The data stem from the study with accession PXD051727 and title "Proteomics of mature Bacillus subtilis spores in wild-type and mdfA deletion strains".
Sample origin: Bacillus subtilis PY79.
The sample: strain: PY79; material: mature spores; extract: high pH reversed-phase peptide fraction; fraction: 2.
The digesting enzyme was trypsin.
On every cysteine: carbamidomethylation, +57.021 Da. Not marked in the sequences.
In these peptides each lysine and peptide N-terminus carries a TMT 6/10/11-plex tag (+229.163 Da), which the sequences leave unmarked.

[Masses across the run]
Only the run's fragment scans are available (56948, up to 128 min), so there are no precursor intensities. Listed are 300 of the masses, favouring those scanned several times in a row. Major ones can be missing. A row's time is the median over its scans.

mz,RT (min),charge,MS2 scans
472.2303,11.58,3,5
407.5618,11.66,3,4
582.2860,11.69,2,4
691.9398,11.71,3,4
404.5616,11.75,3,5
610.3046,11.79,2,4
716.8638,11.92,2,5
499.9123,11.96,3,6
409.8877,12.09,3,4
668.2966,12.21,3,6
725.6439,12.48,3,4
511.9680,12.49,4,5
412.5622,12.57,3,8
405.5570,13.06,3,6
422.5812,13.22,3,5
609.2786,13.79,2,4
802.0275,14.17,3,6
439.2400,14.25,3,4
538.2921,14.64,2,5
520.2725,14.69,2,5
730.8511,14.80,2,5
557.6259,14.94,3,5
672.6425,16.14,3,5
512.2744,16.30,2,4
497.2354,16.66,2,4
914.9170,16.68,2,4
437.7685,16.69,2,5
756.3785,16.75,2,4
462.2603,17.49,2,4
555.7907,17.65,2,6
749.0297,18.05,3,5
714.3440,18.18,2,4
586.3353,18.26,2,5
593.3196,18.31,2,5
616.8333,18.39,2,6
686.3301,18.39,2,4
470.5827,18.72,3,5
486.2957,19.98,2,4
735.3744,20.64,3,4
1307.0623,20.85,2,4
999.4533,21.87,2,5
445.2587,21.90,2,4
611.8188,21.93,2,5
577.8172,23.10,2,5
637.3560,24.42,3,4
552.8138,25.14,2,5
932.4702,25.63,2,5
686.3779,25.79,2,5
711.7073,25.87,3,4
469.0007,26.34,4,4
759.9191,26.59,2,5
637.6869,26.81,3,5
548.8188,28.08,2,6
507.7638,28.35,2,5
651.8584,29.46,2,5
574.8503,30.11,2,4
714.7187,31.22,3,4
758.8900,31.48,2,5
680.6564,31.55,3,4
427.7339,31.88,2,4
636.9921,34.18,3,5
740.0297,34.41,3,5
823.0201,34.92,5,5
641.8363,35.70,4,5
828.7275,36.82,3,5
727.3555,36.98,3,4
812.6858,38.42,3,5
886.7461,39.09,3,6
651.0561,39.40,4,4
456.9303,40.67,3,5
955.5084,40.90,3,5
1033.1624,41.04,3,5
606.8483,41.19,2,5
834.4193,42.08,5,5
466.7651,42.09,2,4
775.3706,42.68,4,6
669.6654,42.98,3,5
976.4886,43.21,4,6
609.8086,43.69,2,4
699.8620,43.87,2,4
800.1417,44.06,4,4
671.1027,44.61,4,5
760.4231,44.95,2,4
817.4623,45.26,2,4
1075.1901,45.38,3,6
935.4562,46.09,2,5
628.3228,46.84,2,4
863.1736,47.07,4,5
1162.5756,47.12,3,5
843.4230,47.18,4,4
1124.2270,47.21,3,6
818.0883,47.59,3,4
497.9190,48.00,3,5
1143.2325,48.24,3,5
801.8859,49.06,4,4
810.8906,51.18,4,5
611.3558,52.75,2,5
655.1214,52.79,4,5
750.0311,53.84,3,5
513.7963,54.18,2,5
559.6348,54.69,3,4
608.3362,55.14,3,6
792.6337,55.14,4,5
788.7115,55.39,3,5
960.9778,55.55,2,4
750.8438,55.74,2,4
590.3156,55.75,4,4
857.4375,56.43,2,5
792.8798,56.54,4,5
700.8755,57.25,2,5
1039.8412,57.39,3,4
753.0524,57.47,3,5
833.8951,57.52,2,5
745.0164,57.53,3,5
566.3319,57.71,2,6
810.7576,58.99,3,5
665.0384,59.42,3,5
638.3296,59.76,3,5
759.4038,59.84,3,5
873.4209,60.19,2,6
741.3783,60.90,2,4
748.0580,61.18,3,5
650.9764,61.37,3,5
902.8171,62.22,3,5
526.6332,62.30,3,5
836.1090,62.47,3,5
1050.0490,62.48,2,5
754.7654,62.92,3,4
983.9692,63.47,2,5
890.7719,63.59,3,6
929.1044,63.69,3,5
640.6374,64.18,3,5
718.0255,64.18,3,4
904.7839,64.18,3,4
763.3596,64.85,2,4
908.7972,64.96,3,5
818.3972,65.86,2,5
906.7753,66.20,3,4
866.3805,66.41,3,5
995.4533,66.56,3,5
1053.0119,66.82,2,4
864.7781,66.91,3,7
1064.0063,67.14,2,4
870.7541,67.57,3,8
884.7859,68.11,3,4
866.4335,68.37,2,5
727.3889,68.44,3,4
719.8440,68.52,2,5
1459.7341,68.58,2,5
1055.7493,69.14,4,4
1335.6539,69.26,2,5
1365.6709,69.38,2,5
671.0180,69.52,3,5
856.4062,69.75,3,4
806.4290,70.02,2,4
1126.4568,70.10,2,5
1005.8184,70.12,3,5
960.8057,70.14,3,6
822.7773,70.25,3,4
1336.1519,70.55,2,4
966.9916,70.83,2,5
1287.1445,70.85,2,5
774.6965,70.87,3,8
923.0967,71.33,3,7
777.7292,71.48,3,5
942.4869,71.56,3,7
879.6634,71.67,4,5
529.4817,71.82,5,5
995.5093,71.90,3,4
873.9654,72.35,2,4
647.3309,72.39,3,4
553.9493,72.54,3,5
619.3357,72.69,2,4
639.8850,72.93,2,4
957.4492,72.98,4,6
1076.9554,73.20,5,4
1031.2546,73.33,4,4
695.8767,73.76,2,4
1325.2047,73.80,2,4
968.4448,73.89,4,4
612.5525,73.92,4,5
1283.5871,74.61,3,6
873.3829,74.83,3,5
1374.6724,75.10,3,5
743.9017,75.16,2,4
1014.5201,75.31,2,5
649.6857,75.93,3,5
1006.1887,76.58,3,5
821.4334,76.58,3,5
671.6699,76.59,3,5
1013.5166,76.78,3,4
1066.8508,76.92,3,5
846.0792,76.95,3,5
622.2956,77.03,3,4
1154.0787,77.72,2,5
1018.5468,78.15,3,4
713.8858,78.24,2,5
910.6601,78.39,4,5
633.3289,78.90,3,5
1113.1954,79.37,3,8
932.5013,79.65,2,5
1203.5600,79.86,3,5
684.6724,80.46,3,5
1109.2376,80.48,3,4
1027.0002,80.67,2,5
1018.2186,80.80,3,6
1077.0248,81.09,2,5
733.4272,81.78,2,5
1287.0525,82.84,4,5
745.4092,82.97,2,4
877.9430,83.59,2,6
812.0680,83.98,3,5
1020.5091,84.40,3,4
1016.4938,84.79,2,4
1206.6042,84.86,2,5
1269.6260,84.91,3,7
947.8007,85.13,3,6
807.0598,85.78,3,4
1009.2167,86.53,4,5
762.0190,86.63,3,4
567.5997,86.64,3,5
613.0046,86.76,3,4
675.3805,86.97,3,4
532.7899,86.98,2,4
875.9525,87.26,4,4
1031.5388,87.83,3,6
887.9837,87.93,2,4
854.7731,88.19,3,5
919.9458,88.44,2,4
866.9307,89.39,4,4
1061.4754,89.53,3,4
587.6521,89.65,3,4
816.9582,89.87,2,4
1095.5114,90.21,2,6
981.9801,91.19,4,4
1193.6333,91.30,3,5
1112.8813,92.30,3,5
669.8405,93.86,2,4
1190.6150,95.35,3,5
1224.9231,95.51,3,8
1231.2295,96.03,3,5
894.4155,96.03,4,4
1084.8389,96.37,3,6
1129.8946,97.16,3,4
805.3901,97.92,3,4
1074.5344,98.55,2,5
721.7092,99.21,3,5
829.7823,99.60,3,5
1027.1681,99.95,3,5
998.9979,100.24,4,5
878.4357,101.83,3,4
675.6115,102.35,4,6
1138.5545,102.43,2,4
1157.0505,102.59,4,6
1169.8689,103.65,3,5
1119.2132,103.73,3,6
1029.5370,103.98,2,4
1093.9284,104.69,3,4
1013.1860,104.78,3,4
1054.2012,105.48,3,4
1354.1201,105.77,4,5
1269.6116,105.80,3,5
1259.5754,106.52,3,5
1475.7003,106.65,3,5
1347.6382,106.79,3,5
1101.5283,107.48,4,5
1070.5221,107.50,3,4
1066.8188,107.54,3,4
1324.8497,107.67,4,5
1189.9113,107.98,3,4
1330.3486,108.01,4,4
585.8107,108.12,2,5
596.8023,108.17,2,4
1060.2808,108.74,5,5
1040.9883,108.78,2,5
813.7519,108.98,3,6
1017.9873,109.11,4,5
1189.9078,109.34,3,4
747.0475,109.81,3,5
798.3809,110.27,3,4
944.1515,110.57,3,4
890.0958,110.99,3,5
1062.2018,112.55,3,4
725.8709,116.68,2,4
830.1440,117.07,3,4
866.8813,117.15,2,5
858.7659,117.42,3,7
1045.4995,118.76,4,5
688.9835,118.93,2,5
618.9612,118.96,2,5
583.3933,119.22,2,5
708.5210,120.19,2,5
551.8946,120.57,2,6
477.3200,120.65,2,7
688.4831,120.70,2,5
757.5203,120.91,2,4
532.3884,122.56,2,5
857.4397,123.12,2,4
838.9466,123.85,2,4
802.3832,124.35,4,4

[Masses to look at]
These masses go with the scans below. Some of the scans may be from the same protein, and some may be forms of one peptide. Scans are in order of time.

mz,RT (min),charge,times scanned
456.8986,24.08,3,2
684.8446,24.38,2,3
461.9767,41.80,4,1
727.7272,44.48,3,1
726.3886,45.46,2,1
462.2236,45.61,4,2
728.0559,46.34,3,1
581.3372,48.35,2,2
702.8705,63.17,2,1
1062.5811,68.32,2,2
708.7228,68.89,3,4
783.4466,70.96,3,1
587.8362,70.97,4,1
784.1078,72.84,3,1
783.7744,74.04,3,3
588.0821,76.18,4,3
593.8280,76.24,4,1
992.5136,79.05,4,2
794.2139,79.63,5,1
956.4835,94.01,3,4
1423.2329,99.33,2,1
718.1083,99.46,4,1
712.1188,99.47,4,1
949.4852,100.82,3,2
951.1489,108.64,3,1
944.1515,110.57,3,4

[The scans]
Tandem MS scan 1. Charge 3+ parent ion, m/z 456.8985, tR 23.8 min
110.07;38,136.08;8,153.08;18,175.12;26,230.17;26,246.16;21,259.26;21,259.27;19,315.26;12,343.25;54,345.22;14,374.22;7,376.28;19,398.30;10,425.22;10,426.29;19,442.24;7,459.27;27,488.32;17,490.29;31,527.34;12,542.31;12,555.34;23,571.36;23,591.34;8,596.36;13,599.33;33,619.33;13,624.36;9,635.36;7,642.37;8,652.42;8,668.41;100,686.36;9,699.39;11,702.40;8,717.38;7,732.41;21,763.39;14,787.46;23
ID: LM[Oxidation]ESGM[Oxidation]NVAR - 99%
What each peak is: 175.12 = y1 | 230.17 = intact tag | 246.16 = y2 | 315.26 = a1 | 343.25 = b1 | 345.22 = y3 | 426.29 = b2-CH4SO | 442.24 = y4-NH3 | 459.27 = y4 | 490.29 = b2 | 542.31 = y5-CH4SO | 555.34 = b3-CH4SO | 591.34 = a3 | 599.33 = y6-CH4SO | 619.33 = b3 | 642.37 = b4-CH4SO | 686.36 = y7-CH4SO | 699.39 = b5-CH4SO | 763.39 = b5

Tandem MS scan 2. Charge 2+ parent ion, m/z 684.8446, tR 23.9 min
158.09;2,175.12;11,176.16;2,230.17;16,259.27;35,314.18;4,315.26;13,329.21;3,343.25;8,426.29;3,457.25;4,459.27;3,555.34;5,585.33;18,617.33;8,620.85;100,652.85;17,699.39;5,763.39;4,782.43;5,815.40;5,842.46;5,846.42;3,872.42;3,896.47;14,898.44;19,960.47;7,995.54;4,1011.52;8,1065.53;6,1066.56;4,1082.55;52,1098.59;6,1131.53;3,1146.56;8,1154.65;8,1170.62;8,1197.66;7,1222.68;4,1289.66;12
Same neutral mass as scan 1, in a different charge state and at about the same time. Shared peaks include scan 1's b1, b5, y1 and y4.
ID: LM[Oxidation]ESGM[Oxidation]NVAR - 90%
What each peak is: 158.09 = y1-NH3 | 175.12 = y1 | 230.17 = intact tag | 315.26 = a1 | 343.25 = b1 | 426.29 = b2-CH4SO | 459.27 = y4 | 555.34 = b3-CH4SO | 652.85 = precursor-CH4SO++ | 699.39 = b5-CH4SO | 763.39 = b5 | 815.40 = y8-CH4SO | 846.42 = b6-CH4SO | 960.47 = b7-CH4SO

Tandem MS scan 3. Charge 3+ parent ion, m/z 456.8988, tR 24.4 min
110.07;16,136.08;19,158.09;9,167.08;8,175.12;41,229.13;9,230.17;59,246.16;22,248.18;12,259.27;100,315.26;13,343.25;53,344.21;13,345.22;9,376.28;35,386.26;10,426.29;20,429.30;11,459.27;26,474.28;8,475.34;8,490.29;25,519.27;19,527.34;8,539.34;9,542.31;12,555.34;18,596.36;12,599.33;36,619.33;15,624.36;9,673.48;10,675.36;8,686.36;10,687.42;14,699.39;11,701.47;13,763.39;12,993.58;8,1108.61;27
The same neutral mass as scan 2, in a different charge state and at about the same time. Recurring here: that scan's b1, b5, y1 and y4.
ID: LM[Oxidation]ESGM[Oxidation]NVAR - 99%
What each peak is: 158.09 = y1-NH3 | 175.12 = y1 | 229.13 = y2-NH3 | 230.17 = intact tag | 246.16 = y2 | 315.26 = a1 | 343.25 = b1 | 345.22 = y3 | 426.29 = b2-CH4SO | 459.27 = y4 | 490.29 = b2 | 542.31 = y5-CH4SO | 555.34 = b3-CH4SO | 599.33 = y6-CH4SO | 619.33 = b3 | 686.36 = y7-CH4SO | 699.39 = b5-CH4SO | 763.39 = b5

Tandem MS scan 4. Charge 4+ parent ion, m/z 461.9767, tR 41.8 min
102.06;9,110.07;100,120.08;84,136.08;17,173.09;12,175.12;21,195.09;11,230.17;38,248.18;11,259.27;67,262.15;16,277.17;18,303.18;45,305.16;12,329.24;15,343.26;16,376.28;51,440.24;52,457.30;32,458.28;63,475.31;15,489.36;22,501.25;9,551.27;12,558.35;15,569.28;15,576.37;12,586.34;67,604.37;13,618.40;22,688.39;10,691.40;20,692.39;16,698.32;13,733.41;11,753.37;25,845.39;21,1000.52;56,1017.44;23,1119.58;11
ID: LNFSHGDFEEHGAR - 99%
What each peak is: 102.06 = imm E | 110.07 = imm H | 120.08 = imm F | 175.12 = y1 | 195.09 = int(HG) | 230.17 = intact tag | 303.18 = y3 | 343.26 = b1 | 440.24 = y4 | 457.30 = b2 | 551.27 = y5-H2O | 569.28 = y5 | 576.37 = a3 | 604.37 = b3 | 691.40 = b4 | 698.32 = y6 | 845.39 = y7 | 1000.52 = b7 | 1017.44 = y9

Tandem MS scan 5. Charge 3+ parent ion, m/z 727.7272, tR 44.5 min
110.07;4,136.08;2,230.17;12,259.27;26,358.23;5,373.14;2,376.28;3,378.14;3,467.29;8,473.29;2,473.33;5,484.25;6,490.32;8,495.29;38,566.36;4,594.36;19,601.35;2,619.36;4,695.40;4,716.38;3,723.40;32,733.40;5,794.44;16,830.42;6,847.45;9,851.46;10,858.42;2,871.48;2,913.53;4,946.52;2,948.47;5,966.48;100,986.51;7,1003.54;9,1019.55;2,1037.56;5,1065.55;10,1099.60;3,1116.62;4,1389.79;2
ID: GAHVEAGDVLGVNNEKN - 99%
What each peak is: 110.07 = imm H | 230.17 = intact tag | 358.23 = b2 | 373.14 = int(EAGD) | 467.29 = a3 | 473.29 = y2-NH3 | 490.32 = y2 | 495.29 = b3 | 566.36 = a4 | 594.36 = b4 | 601.35 = y3-H2O | 619.36 = y3 | 695.40 = a5 | 716.38 = y4-NH3 | 723.40 = b5 | 733.40 = y4 | 794.44 = b6 | 830.42 = y5-NH3 | 847.45 = y5 | 851.46 = b7 | 946.52 = y6 | 948.47 = b8-H2O | 966.48 = b8 | 986.51 = y7-NH3 | 1003.54 = y7 | 1037.56 = a9 | 1065.55 = b9 | 1099.60 = y8-NH3 | 1116.62 = y8

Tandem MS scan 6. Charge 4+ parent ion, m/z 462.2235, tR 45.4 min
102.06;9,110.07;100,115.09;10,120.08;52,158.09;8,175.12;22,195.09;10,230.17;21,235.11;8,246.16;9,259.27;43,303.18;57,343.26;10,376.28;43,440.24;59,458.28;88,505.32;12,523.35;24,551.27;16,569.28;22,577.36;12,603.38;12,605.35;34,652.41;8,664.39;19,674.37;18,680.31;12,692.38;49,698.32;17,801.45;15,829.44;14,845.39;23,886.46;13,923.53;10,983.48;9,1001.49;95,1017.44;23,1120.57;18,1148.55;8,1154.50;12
ID: LN[Deamidated]FSHGDFQ[Deamidated]EHGAR - 99%
What each peak is: 102.06 = imm E | 110.07 = imm H | 120.08 = imm F | 158.09 = y1-NH3 | 175.12 = y1 | 195.09 = int(HG) | 230.17 = intact tag | 235.11 = int(FS) | 246.16 = y2 | 303.18 = y3 | 343.26 = b1 | 440.24 = y4 | 458.28 = b2 | 551.27 = y5-H2O | 569.28 = y5 | 577.36 = a3 | 605.35 = b3 | 664.39 = a4 | 674.37 = b4-H2O | 680.31 = y6-H2O | 692.38 = b4 | 698.32 = y6 | 801.45 = a5 | 829.44 = b5 | 845.39 = y7 | 886.46 = b6 | 983.48 = b7-H2O | 1001.49 = b7 | 1017.44 = y9 | 1120.57 = a8 | 1148.55 = b8 | 1154.50 = y10

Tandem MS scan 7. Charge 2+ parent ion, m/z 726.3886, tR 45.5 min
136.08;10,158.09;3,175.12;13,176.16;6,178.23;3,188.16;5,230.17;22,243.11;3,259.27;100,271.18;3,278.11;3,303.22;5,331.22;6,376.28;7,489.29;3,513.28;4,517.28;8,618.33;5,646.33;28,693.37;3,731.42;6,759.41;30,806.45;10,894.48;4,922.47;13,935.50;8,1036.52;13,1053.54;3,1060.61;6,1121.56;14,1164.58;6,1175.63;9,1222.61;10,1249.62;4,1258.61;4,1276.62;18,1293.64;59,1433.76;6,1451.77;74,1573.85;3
ID: TGEELYNQIR - 99%
What each peak is: 136.08 = imm Y | 158.09 = y1-NH3 | 175.12 = y1 | 230.17 = intact tag | 271.18 = y2-NH3 | 303.22 = a1 | 331.22 = b1 | 489.29 = a3 | 513.28 = y4-NH3 | 517.28 = b3 | 618.33 = a4 | 646.33 = b4 | 693.37 = y5 | 731.42 = a5 | 759.41 = b5 | 806.45 = y6 | 894.48 = a6 | 922.47 = b6 | 935.50 = y7 | 1036.52 = b7 | 1121.56 = y9 | 1164.58 = b8 | 1451.77 = precursor

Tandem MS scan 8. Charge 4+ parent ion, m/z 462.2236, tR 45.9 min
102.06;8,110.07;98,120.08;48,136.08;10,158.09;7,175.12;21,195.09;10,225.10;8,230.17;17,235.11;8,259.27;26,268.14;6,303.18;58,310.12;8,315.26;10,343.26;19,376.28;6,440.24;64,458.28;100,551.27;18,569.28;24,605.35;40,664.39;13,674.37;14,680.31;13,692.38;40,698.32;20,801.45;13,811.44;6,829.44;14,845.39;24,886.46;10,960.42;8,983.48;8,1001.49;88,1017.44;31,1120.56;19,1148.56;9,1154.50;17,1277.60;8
Same precursor as scan 6. The peaks in common include scan 6's y1, y3, y4, y5, y6, y7, y9 and y10.
ID: LN[Deamidated]FSHGDFQ[Deamidated]EHGAR - 99%
What each peak is: 102.06 = imm E | 110.07 = imm H | 120.08 = imm F | 158.09 = y1-NH3 | 175.12 = y1 | 195.09 = int(HG) | 225.10 = int(SH) | 230.17 = intact tag | 235.11 = int(FS) | 303.18 = y3 | 310.12 = int(HGD) | 315.26 = a1 | 343.26 = b1 | 440.24 = y4 | 458.28 = b2 | 551.27 = y5-H2O | 569.28 = y5 | 605.35 = b3 | 664.39 = a4 | 674.37 = b4-H2O | 680.31 = y6-H2O | 692.38 = b4 | 698.32 = y6 | 801.45 = a5 | 811.44 = b5-H2O | 829.44 = b5 | 845.39 = y7 | 886.46 = b6 | 960.42 = y8 | 983.48 = b7-H2O | 1001.49 = b7 | 1017.44 = y9 | 1120.56 = a8 | 1148.56 = b8 | 1154.50 = y10 | 1277.60 = b9

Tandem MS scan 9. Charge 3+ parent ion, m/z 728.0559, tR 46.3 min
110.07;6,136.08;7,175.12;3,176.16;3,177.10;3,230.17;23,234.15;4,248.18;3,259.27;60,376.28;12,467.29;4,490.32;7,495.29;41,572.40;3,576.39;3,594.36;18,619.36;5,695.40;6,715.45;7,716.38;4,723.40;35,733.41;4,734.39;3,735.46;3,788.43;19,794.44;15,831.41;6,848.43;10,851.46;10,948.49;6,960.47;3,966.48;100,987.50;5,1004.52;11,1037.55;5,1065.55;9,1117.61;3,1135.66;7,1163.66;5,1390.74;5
Against scan 5, the neutral mass is about 0.99 Da heavier. Recurring here: scan 5's b5, b6, b7, b8, b9, y2, y3 and y4. Moved by the same mass: that scan's y5 to 848.43, y7 to 1004.52, y8 to 1117.61.
ID: GAHVEAGDVLGVN[Deamidated]NEKN - 75% or GAHVEAGDVLGVNN[Deamidated]EKN - 25%
Positional isomers that this scan does not fully resolve.
What each peak is, taking the likeliest candidate: 110.07 = imm H | 230.17 = intact tag | 467.29 = a3 | 490.32 = y2 | 495.29 = b3 | 594.36 = b4 | 619.36 = y3 | 695.40 = a5 | 716.38 = y4-NH3 | 723.40 = b5 | 733.41 = y4 | 794.44 = b6 | 831.41 = y5-NH3 | 848.43 = y5 | 851.46 = b7 | 948.49 = y16++ | 966.48 = b8 | 987.50 = y7-NH3 | 1004.52 = y7 | 1037.55 = a9 | 1065.55 = b9 | 1117.61 = y8

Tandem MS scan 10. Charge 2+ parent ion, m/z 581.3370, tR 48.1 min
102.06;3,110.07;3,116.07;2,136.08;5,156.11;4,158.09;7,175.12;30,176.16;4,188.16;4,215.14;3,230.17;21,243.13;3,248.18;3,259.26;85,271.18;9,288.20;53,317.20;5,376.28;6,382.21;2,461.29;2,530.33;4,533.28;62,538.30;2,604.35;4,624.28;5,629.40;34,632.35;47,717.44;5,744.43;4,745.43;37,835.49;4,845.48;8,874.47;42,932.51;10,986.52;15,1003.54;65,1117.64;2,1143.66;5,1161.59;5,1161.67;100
ID: STDVLEIR - 99%
What each peak is: 102.06 = imm E | 158.09 = y1-NH3 | 175.12 = y1 | 215.14 = int(LE-CO) | 230.17 = intact tag | 243.13 = int(LE) | 271.18 = y2-NH3 | 288.20 = y2 | 317.20 = b1 | 530.33 = y4 | 533.28 = b3 | 604.35 = a4 | 629.40 = y5 | 632.35 = b4 | 717.44 = a5 | 744.43 = y6 | 745.43 = b5 | 845.48 = y7 | 874.47 = b6 | 1161.67 = precursor

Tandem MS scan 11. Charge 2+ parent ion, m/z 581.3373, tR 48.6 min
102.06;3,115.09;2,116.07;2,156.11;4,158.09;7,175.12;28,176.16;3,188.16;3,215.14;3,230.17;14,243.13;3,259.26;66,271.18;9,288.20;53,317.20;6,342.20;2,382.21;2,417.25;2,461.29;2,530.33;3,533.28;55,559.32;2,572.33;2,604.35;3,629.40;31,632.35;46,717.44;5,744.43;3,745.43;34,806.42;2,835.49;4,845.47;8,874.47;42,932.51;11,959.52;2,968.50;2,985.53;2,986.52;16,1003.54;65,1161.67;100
Same precursor as scan 10. Shared peaks include that scan's b5, b6, y1, y2, y4, y5, y6 and y7.
ID: STDVLEIR - 99%
What each peak is: 102.06 = imm E | 158.09 = y1-NH3 | 175.12 = y1 | 215.14 = int(LE-CO) | 230.17 = intact tag | 243.13 = int(LE) | 271.18 = y2-NH3 | 288.20 = y2 | 317.20 = b1 | 342.20 = int(VLE) | 417.25 = y3 | 530.33 = y4 | 533.28 = b3 | 572.33 = precursor-H2O++ | 604.35 = a4 | 629.40 = y5 | 632.35 = b4 | 717.44 = a5 | 744.43 = y6 | 745.43 = b5 | 845.47 = y7 | 874.47 = b6 | 1161.67 = precursor

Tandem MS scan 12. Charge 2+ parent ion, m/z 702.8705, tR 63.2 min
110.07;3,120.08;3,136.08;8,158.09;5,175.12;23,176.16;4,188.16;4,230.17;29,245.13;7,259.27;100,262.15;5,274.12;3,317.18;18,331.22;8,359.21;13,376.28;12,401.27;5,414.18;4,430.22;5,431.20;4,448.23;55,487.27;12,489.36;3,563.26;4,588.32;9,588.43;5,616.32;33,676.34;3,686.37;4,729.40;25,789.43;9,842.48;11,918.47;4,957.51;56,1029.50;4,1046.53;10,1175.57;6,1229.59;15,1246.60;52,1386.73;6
ID: EQELLDWSR - 99%
What each peak is: 158.09 = y1-NH3 | 175.12 = y1 | 230.17 = intact tag | 245.13 = y2-NH3 | 262.15 = y2 | 274.12 = int(WS) | 331.22 = a1 | 359.21 = b1 | 430.22 = y3-H2O | 431.20 = y3-NH3 | 448.23 = y3 | 487.27 = b2 | 563.26 = y4 | 588.32 = a3 | 616.32 = b3 | 676.34 = y5 | 729.40 = b4 | 789.43 = y6 | 842.48 = b5 | 918.47 = y7 | 957.51 = b6 | 1029.50 = y8-NH3 | 1046.53 = y8

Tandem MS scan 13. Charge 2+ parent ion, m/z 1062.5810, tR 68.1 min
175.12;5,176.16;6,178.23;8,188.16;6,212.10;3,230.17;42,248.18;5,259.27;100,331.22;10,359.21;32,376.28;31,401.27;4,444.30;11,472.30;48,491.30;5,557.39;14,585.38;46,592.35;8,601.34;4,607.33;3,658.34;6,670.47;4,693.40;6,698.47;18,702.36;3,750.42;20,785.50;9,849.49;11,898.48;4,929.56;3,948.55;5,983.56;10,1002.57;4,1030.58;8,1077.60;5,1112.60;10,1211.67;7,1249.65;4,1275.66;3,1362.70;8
ID: ELIISM[Oxidation]DEVVGTTDK - 99%
What each peak is: 230.17 = intact tag | 331.22 = a1 | 359.21 = b1 | 376.28 = y1 | 444.30 = a2 | 472.30 = b2 | 491.30 = y2 | 557.39 = a3 | 585.38 = b3 | 592.35 = y3 | 670.47 = a4 | 693.40 = y4 | 698.47 = b4 | 750.42 = y5 | 785.50 = b5 | 849.49 = y6 | 948.55 = y7 | 983.56 = b7-CH4SO | 1030.58 = precursor-CH4SO++ | 1077.60 = y8 | 1112.60 = b8-CH4SO | 1211.67 = b9-CH4SO | 1275.66 = b9 | 1362.70 = y11-CH4SO

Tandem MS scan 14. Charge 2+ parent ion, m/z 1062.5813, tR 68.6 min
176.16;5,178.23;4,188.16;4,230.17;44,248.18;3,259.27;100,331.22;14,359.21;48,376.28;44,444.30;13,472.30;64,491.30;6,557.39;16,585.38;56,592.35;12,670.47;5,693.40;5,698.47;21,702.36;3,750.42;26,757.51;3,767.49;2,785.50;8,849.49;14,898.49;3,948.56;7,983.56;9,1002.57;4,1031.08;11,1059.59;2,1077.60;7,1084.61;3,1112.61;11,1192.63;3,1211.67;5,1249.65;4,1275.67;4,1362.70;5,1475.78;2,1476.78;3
The same precursor as scan 13. Shared peaks include scan 13's y1, y2, y3, y4, y5, y6, y7 and y8.
ID: ELIISM[Oxidation]DEVVGTTDK - 99%
What each peak is: 230.17 = intact tag | 331.22 = a1 | 359.21 = b1 | 376.28 = y1 | 444.30 = a2 | 472.30 = b2 | 491.30 = y2 | 557.39 = a3 | 585.38 = b3 | 592.35 = y3 | 670.47 = a4 | 693.40 = y4 | 698.47 = b4 | 750.42 = y5 | 757.51 = a5 | 767.49 = b5-H2O | 785.50 = b5 | 849.49 = y6 | 948.56 = y7 | 983.56 = b7-CH4SO | 1059.59 = y8-H2O | 1077.60 = y8 | 1112.61 = b8-CH4SO | 1192.63 = y9 | 1211.67 = b9-CH4SO | 1275.67 = b9 | 1362.70 = y11-CH4SO | 1475.78 = y12-CH4SO | 1476.78 = y12-CH4SO iso1

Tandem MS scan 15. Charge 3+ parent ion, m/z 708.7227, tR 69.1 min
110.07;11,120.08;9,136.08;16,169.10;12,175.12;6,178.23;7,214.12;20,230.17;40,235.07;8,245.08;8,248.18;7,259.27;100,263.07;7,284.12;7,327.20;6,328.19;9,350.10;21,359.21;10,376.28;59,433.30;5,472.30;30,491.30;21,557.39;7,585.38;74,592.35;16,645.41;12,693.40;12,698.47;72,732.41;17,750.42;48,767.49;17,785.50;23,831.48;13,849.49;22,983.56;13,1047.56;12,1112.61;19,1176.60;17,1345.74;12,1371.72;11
Same neutral mass as scan 13, in a different charge state. Recurring here: scan 13's b4, b5, y1, y2, y3, y4, y5 and y6.
ID: ELIISM[Oxidation]DEVVGTTDK - 99%
What each peak is: 230.17 = intact tag | 235.07 = int(SM[Oxidation]) | 245.08 = int(DE) | 263.07 = int(M[Oxidation]D) | 328.19 = int(EVV) | 350.10 = int(SM[Oxidation]D) | 359.21 = b1 | 376.28 = y1 | 472.30 = b2 | 491.30 = y2 | 557.39 = a3 | 585.38 = b3 | 592.35 = y3 | 693.40 = y4 | 698.47 = b4 | 732.41 = y5-H2O | 750.42 = y5 | 767.49 = b5-H2O | 785.50 = b5 | 831.48 = y6-H2O | 849.49 = y6 | 983.56 = b7-CH4SO | 1047.56 = b7 | 1112.61 = b8-CH4SO | 1176.60 = b8

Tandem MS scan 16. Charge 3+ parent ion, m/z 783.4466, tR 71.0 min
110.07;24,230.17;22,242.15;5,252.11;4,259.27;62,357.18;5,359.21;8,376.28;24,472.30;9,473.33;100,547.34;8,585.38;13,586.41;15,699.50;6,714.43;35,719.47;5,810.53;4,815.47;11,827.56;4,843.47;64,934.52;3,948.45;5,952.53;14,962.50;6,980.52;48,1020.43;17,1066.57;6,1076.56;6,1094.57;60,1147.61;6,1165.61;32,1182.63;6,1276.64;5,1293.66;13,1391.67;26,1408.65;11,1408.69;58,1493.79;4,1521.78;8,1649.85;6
ID: ELLEEHNAQDIQIIPK - 99%
What each peak is: 110.07 = imm H | 230.17 = intact tag | 242.15 = int(IQ) | 252.11 = int(HN) | 357.18 = int(QDI) | 359.21 = b1 | 376.28 = y1 | 472.30 = b2 | 473.33 = y2 | 585.38 = b3 | 586.41 = y3 | 699.50 = y4 | 714.43 = b4 | 810.53 = y5-NH3 | 815.47 = a5 | 827.56 = y5 | 843.47 = b5 | 952.53 = a6 | 980.52 = b6 | 1066.57 = a7 | 1076.56 = b7-H2O | 1094.57 = b7 | 1147.61 = b8-H2O | 1165.61 = b8 | 1276.64 = b9-NH3 | 1293.66 = b9 | 1391.67 = b10-NH3 | 1408.69 = b10 | 1493.79 = a11 | 1521.78 = b11

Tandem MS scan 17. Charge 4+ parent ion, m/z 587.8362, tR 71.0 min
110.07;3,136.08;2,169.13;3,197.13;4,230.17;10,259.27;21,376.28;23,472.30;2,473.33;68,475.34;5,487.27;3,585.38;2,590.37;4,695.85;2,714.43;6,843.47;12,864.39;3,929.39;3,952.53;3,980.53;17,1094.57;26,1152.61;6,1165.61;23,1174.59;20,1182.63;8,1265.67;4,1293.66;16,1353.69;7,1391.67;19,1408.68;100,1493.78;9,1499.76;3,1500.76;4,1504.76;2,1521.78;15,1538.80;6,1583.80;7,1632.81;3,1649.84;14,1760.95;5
The same neutral mass as scan 16, in a different charge state and at about the same time. Shared peaks include scan 16's b6, b7, b8, b9, b10, b11, y1 and y2.
ID: ELLEEHNAQDIQIIPK - 99%
What each peak is: 110.07 = imm H | 230.17 = intact tag | 376.28 = y1 | 472.30 = b2 | 473.33 = y2 | 585.38 = b3 | 695.85 = b10-H2O++ | 714.43 = b4 | 843.47 = b5 | 952.53 = a6 | 980.53 = b6 | 1094.57 = b7 | 1165.61 = b8 | 1265.67 = a9 | 1293.66 = b9 | 1391.67 = b10-NH3 | 1408.68 = b10 | 1493.78 = a11 | 1504.76 = b11-NH3 | 1521.78 = b11 | 1632.81 = b12-NH3 | 1649.84 = b12

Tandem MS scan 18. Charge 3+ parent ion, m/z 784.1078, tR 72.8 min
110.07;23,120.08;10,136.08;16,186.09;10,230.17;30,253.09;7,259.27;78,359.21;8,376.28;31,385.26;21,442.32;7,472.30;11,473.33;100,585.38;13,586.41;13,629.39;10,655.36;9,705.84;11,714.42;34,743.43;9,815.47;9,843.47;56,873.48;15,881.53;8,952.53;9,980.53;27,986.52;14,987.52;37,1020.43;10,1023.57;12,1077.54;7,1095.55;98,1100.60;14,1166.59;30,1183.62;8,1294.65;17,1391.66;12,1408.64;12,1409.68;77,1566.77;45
ID: ELLEEHN[Deamidated]AQDIQIIPK via the M+1 peak - 90%
What each peak is: 110.07 = imm H | 230.17 = intact tag | 253.09 = int(HN[Deamidated]) | 359.21 = b1 | 376.28 = y1 | 472.30 = b2 | 473.33 = y2 | 585.38 = b3 | 586.41 = y3 | 714.42 = b4 | 815.47 = a5 | 843.47 = b5 | 952.53 = a6 | 980.53 = b6 | 987.52 = b15++ | 1077.54 = b7-H2O | 1095.55 = b7 | 1166.59 = b8 | 1294.65 = b9 | 1391.66 = b10-H2O | 1409.68 = b10

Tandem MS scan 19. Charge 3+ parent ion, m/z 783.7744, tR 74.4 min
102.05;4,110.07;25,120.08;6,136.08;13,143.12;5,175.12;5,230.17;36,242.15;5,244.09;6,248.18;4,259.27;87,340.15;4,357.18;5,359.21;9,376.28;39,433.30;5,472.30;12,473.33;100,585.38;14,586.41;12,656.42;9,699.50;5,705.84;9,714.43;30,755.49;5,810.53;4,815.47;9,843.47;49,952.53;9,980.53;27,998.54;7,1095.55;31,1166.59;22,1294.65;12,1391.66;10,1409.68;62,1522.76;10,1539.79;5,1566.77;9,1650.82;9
Compared with scan 16, this peptide measures about 0.98 Da heavier. The peaks in common include scan 16's b3, b4, b5, b6, y1, y2, y3 and y4. Moved by the same mass: that scan's b7 to 1095.55, b8 to 1166.59, b9 to 1294.65, b10 to 1409.68, b11 to 1522.76.
ID: ELLEEHN[Deamidated]AQDIQIIPK - 99%
What each peak is: 102.05 = imm E | 110.07 = imm H | 230.17 = intact tag | 242.15 = int(IQ) | 244.09 = int(QD) | 357.18 = int(QDI) | 359.21 = b1 | 376.28 = y1 | 472.30 = b2 | 473.33 = y2 | 585.38 = b3 | 586.41 = y3 | 699.50 = y4 | 714.43 = b4 | 810.53 = y5-NH3 | 815.47 = a5 | 843.47 = b5 | 952.53 = a6 | 980.53 = b6 | 1095.55 = b7 | 1166.59 = b8 | 1294.65 = b9 | 1391.66 = b10-H2O | 1409.68 = b10 | 1522.76 = b11 | 1650.82 = b12

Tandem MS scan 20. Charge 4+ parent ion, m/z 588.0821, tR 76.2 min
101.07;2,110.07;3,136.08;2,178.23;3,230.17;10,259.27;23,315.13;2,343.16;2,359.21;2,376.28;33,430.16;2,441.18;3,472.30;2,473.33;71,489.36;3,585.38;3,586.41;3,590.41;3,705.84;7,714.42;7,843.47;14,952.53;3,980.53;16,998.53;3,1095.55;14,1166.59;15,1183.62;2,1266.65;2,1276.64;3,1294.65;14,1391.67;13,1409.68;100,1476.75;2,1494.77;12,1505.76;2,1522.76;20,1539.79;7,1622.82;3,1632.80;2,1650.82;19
The same neutral mass as scan 19, in a different charge state, but 2 min later. Recurring here: scan 19's b8, b9, b10, b11, b12, y1, y2 and y3.
ID: ELLEEHN[Deamidated]AQDIQIIPK - 95%
What each peak is: 101.07 = imm Q | 110.07 = imm H | 230.17 = intact tag | 315.13 = int(N[Deamidated]AQ) | 359.21 = b1 | 376.28 = y1 | 430.16 = int(N[Deamidated]AQD) | 472.30 = b2 | 473.33 = y2 | 585.38 = b3 | 586.41 = y3 | 714.42 = b4 | 843.47 = b5 | 952.53 = a6 | 980.53 = b6 | 1095.55 = b7 | 1166.59 = b8 | 1266.65 = a9 | 1276.64 = b9-H2O | 1294.65 = b9 | 1391.67 = b10-H2O | 1409.68 = b10 | 1494.77 = a11 | 1522.76 = b11 | 1622.82 = a12 | 1632.80 = b12-H2O | 1650.82 = b12

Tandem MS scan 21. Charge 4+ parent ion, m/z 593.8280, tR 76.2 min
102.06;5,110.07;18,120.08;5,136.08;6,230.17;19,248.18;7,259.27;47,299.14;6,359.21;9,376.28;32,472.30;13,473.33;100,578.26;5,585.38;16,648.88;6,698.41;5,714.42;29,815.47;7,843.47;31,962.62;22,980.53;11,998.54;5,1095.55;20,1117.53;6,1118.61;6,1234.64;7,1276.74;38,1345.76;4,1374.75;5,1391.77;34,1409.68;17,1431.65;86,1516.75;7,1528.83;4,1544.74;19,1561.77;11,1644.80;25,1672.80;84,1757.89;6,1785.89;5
Compared with scan 16, this peptide measures about 23.96 Da heavier. The peaks in common include scan 16's b1, b2, b3, b4, b5, b6, y1 and y2.
ID: ELLEEHNAQDIQIIPK with an aluminium ion in place of three protons (+23.958 Da); the site is not settled - 90%
What each peak is: 102.06 = imm E | 110.07 = imm H | 230.17 = intact tag | 359.21 = b1 | 376.28 = y1 | 472.30 = b2 | 473.33 = y2 | 585.38 = b3 | 714.42 = b4 | 815.47 = a5 | 843.47 = b5 | 980.53 = b6 | 998.54 = y15-H2O++ | 1374.75 = y10-H2O

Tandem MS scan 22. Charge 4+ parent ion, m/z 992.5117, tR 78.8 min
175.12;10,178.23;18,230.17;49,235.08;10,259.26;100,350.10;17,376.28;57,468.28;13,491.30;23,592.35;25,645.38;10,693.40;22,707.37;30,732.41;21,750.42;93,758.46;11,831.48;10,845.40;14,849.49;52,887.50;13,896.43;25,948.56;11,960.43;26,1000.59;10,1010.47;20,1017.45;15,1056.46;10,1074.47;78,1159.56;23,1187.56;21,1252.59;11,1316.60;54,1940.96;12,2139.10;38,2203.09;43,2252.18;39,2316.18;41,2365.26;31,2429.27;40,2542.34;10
Compared with scan 14, the neutral mass is about 1842.87 Da heavier. Recurring here: that scan's y1, y2, y3, y4, y5, y6 and y7.
ID: THTM[Oxidation]ENGGIELETGKELIISM[Oxidation]DEVVGTTDK - 90%
What each peak is: 230.17 = intact tag | 350.10 = int(SM[Oxidation]D) | 376.28 = y1 | 468.28 = b2 | 491.30 = y2 | 592.35 = y3 | 645.38 = int(ETGK) | 693.40 = y4 | 732.41 = y5-H2O | 750.42 = y5 | 831.48 = y6-H2O | 845.40 = b5 | 849.49 = y6 | 948.56 = y7 | 1056.46 = b8-NH3

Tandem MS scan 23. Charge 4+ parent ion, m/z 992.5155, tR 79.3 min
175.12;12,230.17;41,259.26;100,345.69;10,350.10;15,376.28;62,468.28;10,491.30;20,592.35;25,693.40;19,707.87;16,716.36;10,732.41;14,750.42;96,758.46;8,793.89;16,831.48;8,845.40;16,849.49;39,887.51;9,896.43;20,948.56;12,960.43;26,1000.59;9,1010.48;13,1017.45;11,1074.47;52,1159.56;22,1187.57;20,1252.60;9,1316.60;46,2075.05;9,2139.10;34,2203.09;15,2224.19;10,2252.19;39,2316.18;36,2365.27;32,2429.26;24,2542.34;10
The same precursor as scan 22 and at about the same time. The peaks in common include that scan's b5, y1, y2, y3, y4, y5, y6 and y7.
ID: THTM[Oxidation]ENGGIELETGKELIISM[Oxidation]DEVVGTTDK - 90%
What each peak is: 230.17 = intact tag | 350.10 = int(SM[Oxidation]D) | 376.28 = y1 | 468.28 = b2 | 491.30 = y2 | 592.35 = y3 | 693.40 = y4 | 716.36 = b4 | 732.41 = y5-H2O | 750.42 = y5 | 831.48 = y6-H2O | 845.40 = b5 | 849.49 = y6 | 948.56 = y7

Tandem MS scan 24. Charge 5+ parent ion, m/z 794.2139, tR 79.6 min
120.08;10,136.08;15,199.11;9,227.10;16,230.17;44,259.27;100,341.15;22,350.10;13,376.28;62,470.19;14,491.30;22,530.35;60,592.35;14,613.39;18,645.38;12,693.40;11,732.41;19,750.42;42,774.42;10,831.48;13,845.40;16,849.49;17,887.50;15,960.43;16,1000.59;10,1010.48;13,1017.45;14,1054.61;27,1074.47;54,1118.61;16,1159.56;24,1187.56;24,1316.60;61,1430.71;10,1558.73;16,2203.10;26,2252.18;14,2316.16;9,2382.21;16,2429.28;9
The same neutral mass as scan 23, at another charge and at about the same time. Shared peaks include scan 23's b5, y1, y2, y3, y4, y5 and y6.
ID: THTM[Oxidation]ENGGIELETGKELIISM[Oxidation]DEVVGTTDK - 60%
What each peak is: 230.17 = intact tag | 350.10 = int(SM[Oxidation]D) | 376.28 = y1 | 491.30 = y2 | 592.35 = y3 | 645.38 = int(ETGK) | 693.40 = y4 | 732.41 = y5-H2O | 750.42 = y5 | 831.48 = y6-H2O | 845.40 = b5 | 849.49 = y6

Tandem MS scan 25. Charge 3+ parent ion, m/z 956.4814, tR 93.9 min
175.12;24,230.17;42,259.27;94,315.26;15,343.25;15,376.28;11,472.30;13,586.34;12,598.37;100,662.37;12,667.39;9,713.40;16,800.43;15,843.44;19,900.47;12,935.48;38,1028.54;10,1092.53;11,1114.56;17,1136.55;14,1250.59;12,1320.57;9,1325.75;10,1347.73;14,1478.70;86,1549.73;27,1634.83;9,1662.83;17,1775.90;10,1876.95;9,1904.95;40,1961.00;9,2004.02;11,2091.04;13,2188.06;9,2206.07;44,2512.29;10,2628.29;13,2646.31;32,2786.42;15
ID: IENQEGVDNIDAILEVSDGLM[Oxidation]VAR, carrying a sodium ion in place of a proton (+21.982 Da) at an undetermined site - 90%
What each peak is: 175.12 = y1 | 230.17 = intact tag | 315.26 = a1 | 343.25 = b1 | 472.30 = b2 | 586.34 = b3 | 598.37 = y6-CH4SO | 662.37 = y6 | 713.40 = y7-CH4SO | 800.43 = y15-H2O++ | 843.44 = b5 | 900.47 = b6 | 1028.54 = y10-CH4SO | 1136.55 = b8 | 1250.59 = b9 | 1325.75 = y13-CH4SO | 1478.70 = b11 | 1549.73 = b12 | 1634.83 = a13 | 1662.83 = b13 | 1775.90 = b14 | 1876.95 = a15 | 1904.95 = b15 | 1961.00 = y19-CH4SO | 2004.02 = b16 | 2091.04 = b17 | 2188.06 = b18-H2O | 2206.07 = b18

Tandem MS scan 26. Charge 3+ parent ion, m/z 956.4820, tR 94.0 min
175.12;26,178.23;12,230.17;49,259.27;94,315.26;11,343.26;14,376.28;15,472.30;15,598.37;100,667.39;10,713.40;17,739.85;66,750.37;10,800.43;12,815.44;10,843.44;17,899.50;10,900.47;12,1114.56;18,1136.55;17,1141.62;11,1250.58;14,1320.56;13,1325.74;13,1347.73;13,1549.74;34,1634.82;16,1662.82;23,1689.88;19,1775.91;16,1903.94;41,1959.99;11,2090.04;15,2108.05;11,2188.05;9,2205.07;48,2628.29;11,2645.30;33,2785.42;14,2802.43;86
ID: IENQEGVDNIDAILEVSDGLM[Oxidation]VAR with a sodium ion in place of a proton (+21.982 Da); the site is not settled - 40%
What each peak is: 175.12 = y1 | 230.17 = intact tag | 315.26 = a1 | 343.26 = b1 | 472.30 = b2 | 598.37 = y6-CH4SO | 713.40 = y7-CH4SO | 800.43 = y15-H2O++ | 815.44 = a5 | 843.44 = b5 | 899.50 = y9-CH4SO | 900.47 = b6 | 1136.55 = b8 | 1141.62 = y11-CH4SO | 1250.58 = b9 | 1325.74 = y13-CH4SO | 1549.74 = b12 | 1634.82 = a13 | 1662.82 = b13 | 1775.91 = b14 | 2090.04 = y20-CH4SO | 2188.05 = b18-H2O

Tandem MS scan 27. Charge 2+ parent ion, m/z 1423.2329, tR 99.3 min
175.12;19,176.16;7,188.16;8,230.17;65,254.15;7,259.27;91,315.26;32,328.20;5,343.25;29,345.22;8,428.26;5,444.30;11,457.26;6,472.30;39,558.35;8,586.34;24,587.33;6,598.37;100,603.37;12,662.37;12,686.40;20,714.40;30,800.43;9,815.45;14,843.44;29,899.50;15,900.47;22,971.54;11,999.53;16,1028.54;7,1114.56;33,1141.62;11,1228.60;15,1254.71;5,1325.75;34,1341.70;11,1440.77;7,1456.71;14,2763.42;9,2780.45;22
Compared with scan 25, this peptide measures about 21.97 Da lighter. The peaks in common include that scan's b1, b2, b3, b5, b6, y1 and y6. Shifted by that mass: scan 25's b8 to 1114.56, b9 to 1228.60, b11 to 1456.71.
ID: IENQEGVDNIDAILEVSDGLM[Oxidation]VAR - 99%
What each peak is: 175.12 = y1 | 230.17 = intact tag | 315.26 = a1 | 328.20 = y3-NH3 | 343.25 = b1 | 345.22 = y3 | 428.26 = y4-CH4SO | 444.30 = a2 | 472.30 = b2 | 558.35 = a3 | 586.34 = b3 | 598.37 = y6-CH4SO | 662.37 = y6 | 686.40 = a4 | 714.40 = b4 | 800.43 = y15-H2O++ | 815.45 = a5 | 843.44 = b5 | 899.50 = y9-CH4SO | 900.47 = b6 | 971.54 = a7 | 999.53 = b7 | 1028.54 = y10-CH4SO | 1114.56 = b8 | 1141.62 = y11-CH4SO | 1228.60 = b9 | 1254.71 = y12-CH4SO | 1325.75 = y13-CH4SO | 1341.70 = b10 | 1440.77 = y14-CH4SO | 1456.71 = b11

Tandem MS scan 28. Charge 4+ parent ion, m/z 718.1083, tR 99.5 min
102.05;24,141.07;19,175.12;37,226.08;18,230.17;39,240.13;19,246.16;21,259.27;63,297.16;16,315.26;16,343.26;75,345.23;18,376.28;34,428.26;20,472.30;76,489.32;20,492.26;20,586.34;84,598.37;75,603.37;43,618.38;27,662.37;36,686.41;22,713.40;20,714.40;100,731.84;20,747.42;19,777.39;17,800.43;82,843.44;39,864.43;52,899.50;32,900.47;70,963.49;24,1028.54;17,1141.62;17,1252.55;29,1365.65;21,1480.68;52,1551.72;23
Compared with scan 27, the neutral mass is about 23.95 Da heavier. Recurring here: scan 27's b2, b3, b4, b5, b6, y1, y3 and y6. Moved by the same mass: that scan's b9 to 1252.55, b10 to 1365.65, b11 to 1480.68.
ID: IENQEGVDNIDAILEVSDGLM[Oxidation]VAR plus an aluminium ion in place of three protons (+23.958 Da), site not determined - 90%
What each peak is: 102.05 = imm E | 175.12 = y1 | 230.17 = intact tag | 246.16 = y2 | 315.26 = a1 | 343.26 = b1 | 345.23 = y3 | 428.26 = y4-CH4SO | 472.30 = b2 | 492.26 = y4 | 586.34 = b3 | 598.37 = y6-CH4SO | 662.37 = y6 | 686.41 = a4 | 713.40 = y7-CH4SO | 714.40 = b4 | 777.39 = y7 | 800.43 = y15-H2O++ | 843.44 = b5 | 864.43 = y8 | 899.50 = y9-CH4SO | 900.47 = b6 | 963.49 = y9 | 1028.54 = y10-CH4SO | 1141.62 = y11-CH4SO | 1252.55 = b9 | 1365.65 = b10 | 1480.68 = b11 | 1551.72 = b12

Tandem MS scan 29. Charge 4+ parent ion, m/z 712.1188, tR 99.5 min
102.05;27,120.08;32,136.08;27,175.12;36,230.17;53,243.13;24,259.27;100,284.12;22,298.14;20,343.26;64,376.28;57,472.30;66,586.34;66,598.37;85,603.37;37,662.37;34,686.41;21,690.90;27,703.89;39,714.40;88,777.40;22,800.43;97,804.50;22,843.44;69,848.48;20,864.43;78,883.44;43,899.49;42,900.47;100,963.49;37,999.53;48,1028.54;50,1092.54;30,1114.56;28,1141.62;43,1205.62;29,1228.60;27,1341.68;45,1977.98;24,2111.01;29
Same neutral mass as scan 27, at another charge and at about the same time. The peaks in common include that scan's b5, b6, b7, b8, b9, b10, y1 and y6.
ID: IENQEGVDNIDAILEVSDGLM[Oxidation]VAR - 99%
What each peak is: 102.05 = imm E | 175.12 = y1 | 230.17 = intact tag | 243.13 = int(LE) | 343.26 = b1 | 472.30 = b2 | 586.34 = b3 | 598.37 = y6-CH4SO | 662.37 = y6 | 686.41 = a4 | 714.40 = b4 | 777.40 = y7 | 800.43 = y15-H2O++ | 843.44 = b5 | 864.43 = y8 | 883.44 = b6-NH3 | 899.49 = y9-CH4SO | 900.47 = b6 | 963.49 = y9 | 999.53 = b7 | 1028.54 = y10-CH4SO | 1092.54 = y10 | 1114.56 = b8 | 1141.62 = y11-CH4SO | 1205.62 = y11 | 1228.60 = b9 | 1341.68 = b10

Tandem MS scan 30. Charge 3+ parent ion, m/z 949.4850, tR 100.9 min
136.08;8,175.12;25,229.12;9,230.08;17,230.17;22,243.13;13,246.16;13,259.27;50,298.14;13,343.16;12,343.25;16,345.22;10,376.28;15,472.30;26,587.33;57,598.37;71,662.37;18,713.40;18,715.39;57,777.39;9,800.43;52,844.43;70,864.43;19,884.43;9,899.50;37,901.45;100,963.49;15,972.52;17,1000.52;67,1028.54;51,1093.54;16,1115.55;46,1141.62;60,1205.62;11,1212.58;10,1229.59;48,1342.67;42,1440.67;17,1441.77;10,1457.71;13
Compared with scan 27, this peptide measures about 0.98 Da heavier. The peaks in common include that scan's b1, b2, y1, y3 and y6. Shifted by that mass: scan 27's b3 to 587.33, b4 to 715.39, b5 to 844.43, b6 to 901.45, b7 to 1000.52.
ID: IEN[Deamidated]QEGVDNIDAILEVSDGLM[Oxidation]VAR - 99%
What each peak is: 175.12 = y1 | 229.12 = int(ID) | 230.08 = int(DN) | 230.17 = intact tag | 243.13 = int(LE) | 246.16 = y2 | 343.16 = int(DNI) | 343.25 = b1 | 345.22 = y3 | 472.30 = b2 | 587.33 = b3 | 598.37 = y6-CH4SO | 662.37 = y6 | 713.40 = y7-CH4SO | 715.39 = b4 | 777.39 = y7 | 800.43 = y15-H2O++ | 844.43 = b5 | 864.43 = y8 | 884.43 = b6-NH3 | 899.50 = y9-CH4SO | 901.45 = b6 | 963.49 = y9 | 972.52 = a7 | 1000.52 = b7 | 1028.54 = y10-CH4SO | 1115.55 = b8 | 1141.62 = y11-CH4SO | 1205.62 = y11 | 1212.58 = b9-NH3 | 1229.59 = b9 | 1342.67 = b10 | 1440.67 = b11-NH3 | 1457.71 = b11

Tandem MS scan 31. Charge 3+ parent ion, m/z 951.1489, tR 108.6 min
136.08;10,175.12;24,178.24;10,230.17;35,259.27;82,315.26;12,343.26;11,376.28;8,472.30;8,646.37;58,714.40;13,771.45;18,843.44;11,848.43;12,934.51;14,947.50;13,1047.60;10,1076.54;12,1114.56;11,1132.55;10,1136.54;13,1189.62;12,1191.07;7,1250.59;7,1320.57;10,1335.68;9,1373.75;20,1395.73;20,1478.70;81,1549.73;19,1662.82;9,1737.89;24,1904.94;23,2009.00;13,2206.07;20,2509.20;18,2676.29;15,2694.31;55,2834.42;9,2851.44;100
Against scan 25, the neutral mass is about 16.00 Da lighter. Shared peaks include scan 25's b8, b9, b11, b12, b13, b15, b18 and y1. Moved by the same mass: scan 25's y6 to 646.37.
ID: IENQEGVDNIDAILEVSDGLMVAR, carrying a sodium ion in place of a proton (+21.982 Da) at an undetermined site - 90%
What each peak is: 175.12 = y1 | 230.17 = intact tag | 315.26 = a1 | 343.26 = b1 | 472.30 = b2 | 646.37 = y6 | 714.40 = b4 | 843.44 = b5 | 848.43 = y8 | 947.50 = y9 | 1076.54 = y10 | 1136.54 = b8 | 1189.62 = y11 | 1250.59 = b9 | 1373.75 = y13 | 1478.70 = b11 | 1549.73 = b12 | 1662.82 = b13 | 1904.94 = b15 | 2009.00 = y19 | 2206.07 = b18 | 2509.20 = y23 | 2851.44 = precursor

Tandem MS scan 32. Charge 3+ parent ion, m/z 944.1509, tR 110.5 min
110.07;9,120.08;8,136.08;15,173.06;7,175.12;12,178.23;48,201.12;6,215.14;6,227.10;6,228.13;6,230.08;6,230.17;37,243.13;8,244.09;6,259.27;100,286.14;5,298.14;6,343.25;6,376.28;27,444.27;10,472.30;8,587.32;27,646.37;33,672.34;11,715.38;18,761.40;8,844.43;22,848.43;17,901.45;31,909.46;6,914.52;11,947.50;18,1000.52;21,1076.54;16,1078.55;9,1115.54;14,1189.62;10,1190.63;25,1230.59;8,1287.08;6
Compared with scan 30, the neutral mass is about 16.00 Da lighter. The peaks in common include that scan's b2, b3, b4, b5, b6, b7, b8 and y1. Moved by the same mass: that scan's y6 to 646.37, y7 to 761.40, y8 to 848.43, y9 to 947.50, y11 to 1189.62.
ID: IEN[Deamidated]QEGVDNIDAILEVSDGLMVAR - 98%
What each peak is: 173.06 = int(DG) | 175.12 = y1 | 215.14 = int(LE-CO) | 228.13 = int(NI) | 230.08 = int(DN) | 230.17 = intact tag | 243.13 = int(LE) | 244.09 = int(N[Deamidated]Q) | 286.14 = int(EGV) | 343.25 = b1 | 472.30 = b2 | 587.32 = b3 | 646.37 = y6 | 715.38 = b4 | 761.40 = y7 | 844.43 = b5 | 848.43 = y8 | 901.45 = b6 | 947.50 = y9 | 1000.52 = b7 | 1076.54 = y10 | 1115.54 = b8 | 1189.62 = y11

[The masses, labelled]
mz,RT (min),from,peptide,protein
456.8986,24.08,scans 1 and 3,LM[Oxidation]ESGM[Oxidation]NVAR,pyk
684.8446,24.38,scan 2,LM[Oxidation]ESGM[Oxidation]NVAR,pyk
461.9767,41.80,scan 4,LNFSHGDFEEHGAR,pyk
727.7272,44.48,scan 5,GAHVEAGDVLGVNNEKN,fmt
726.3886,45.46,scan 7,TGEELYNQIR,fmt
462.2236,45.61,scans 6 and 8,LN[Deamidated]FSHGDFQ[Deamidated]EHGAR,a variant or close relative of pyk
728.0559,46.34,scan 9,GAHVEAGDVLGVN[Deamidated]NEKN (site uncertain),fmt
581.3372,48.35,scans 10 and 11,STDVLEIR,pyk
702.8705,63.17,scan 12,EQELLDWSR,fmt
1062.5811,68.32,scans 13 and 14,ELIISM[Oxidation]DEVVGTTDK,pyk
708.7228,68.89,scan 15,ELIISM[Oxidation]DEVVGTTDK,pyk
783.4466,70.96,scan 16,ELLEEHNAQDIQIIPK,pyk
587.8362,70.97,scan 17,ELLEEHNAQDIQIIPK,pyk
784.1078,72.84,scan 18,ELLEEHN[Deamidated]AQDIQIIPK via the M+1 peak,pyk
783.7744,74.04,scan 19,ELLEEHN[Deamidated]AQDIQIIPK,pyk
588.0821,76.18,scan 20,ELLEEHN[Deamidated]AQDIQIIPK,pyk
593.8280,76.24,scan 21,ELLEEHNAQDIQIIPK + an aluminium ion in place of three protons (+23.958 Da) (site open),pyk
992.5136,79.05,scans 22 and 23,THTM[Oxidation]ENGGIELETGKELIISM[Oxidation]DEVVGTTDK,pyk
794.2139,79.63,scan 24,THTM[Oxidation]ENGGIELETGKELIISM[Oxidation]DEVVGTTDK (uncertain),"pyk, if the peptide is right"
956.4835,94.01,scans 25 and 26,IENQEGVDNIDAILEVSDGLM[Oxidation]VAR + a sodium ion in place of a proton (+21.982 Da) (site open),pyk
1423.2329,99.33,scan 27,IENQEGVDNIDAILEVSDGLM[Oxidation]VAR,pyk
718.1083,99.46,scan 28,IENQEGVDNIDAILEVSDGLM[Oxidation]VAR with an aluminium ion in place of three protons (+23.958 Da) (unlocalised),pyk
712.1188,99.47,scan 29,IENQEGVDNIDAILEVSDGLM[Oxidation]VAR,pyk
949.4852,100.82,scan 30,IEN[Deamidated]QEGVDNIDAILEVSDGLM[Oxidation]VAR,pyk
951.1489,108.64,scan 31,IENQEGVDNIDAILEVSDGLMVAR with a sodium ion in place of a proton (+21.982 Da); the site is not settled,pyk
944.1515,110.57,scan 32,IEN[Deamidated]QEGVDNIDAILEVSDGLMVAR,pyk

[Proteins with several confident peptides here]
- Scans 1, 2, 3, 4, 6, 8, 10, 11, 13, 14, 15, 16, 17, 18, 19, 20, 21, 22, 23, 25, 27, 28, 29, 30, 31 and 32: 8 peptides of Pyruvate kinase (pyk, P80885) or of its close relatives. Scans 24 and 26 may belong here too.
- Scans 5, 7, 9 and 12: 3 peptides of Methionyl-tRNA formyltransferase (fmt, P94463). These scans cover residues 208-226 and 301-317 of its 317 residues.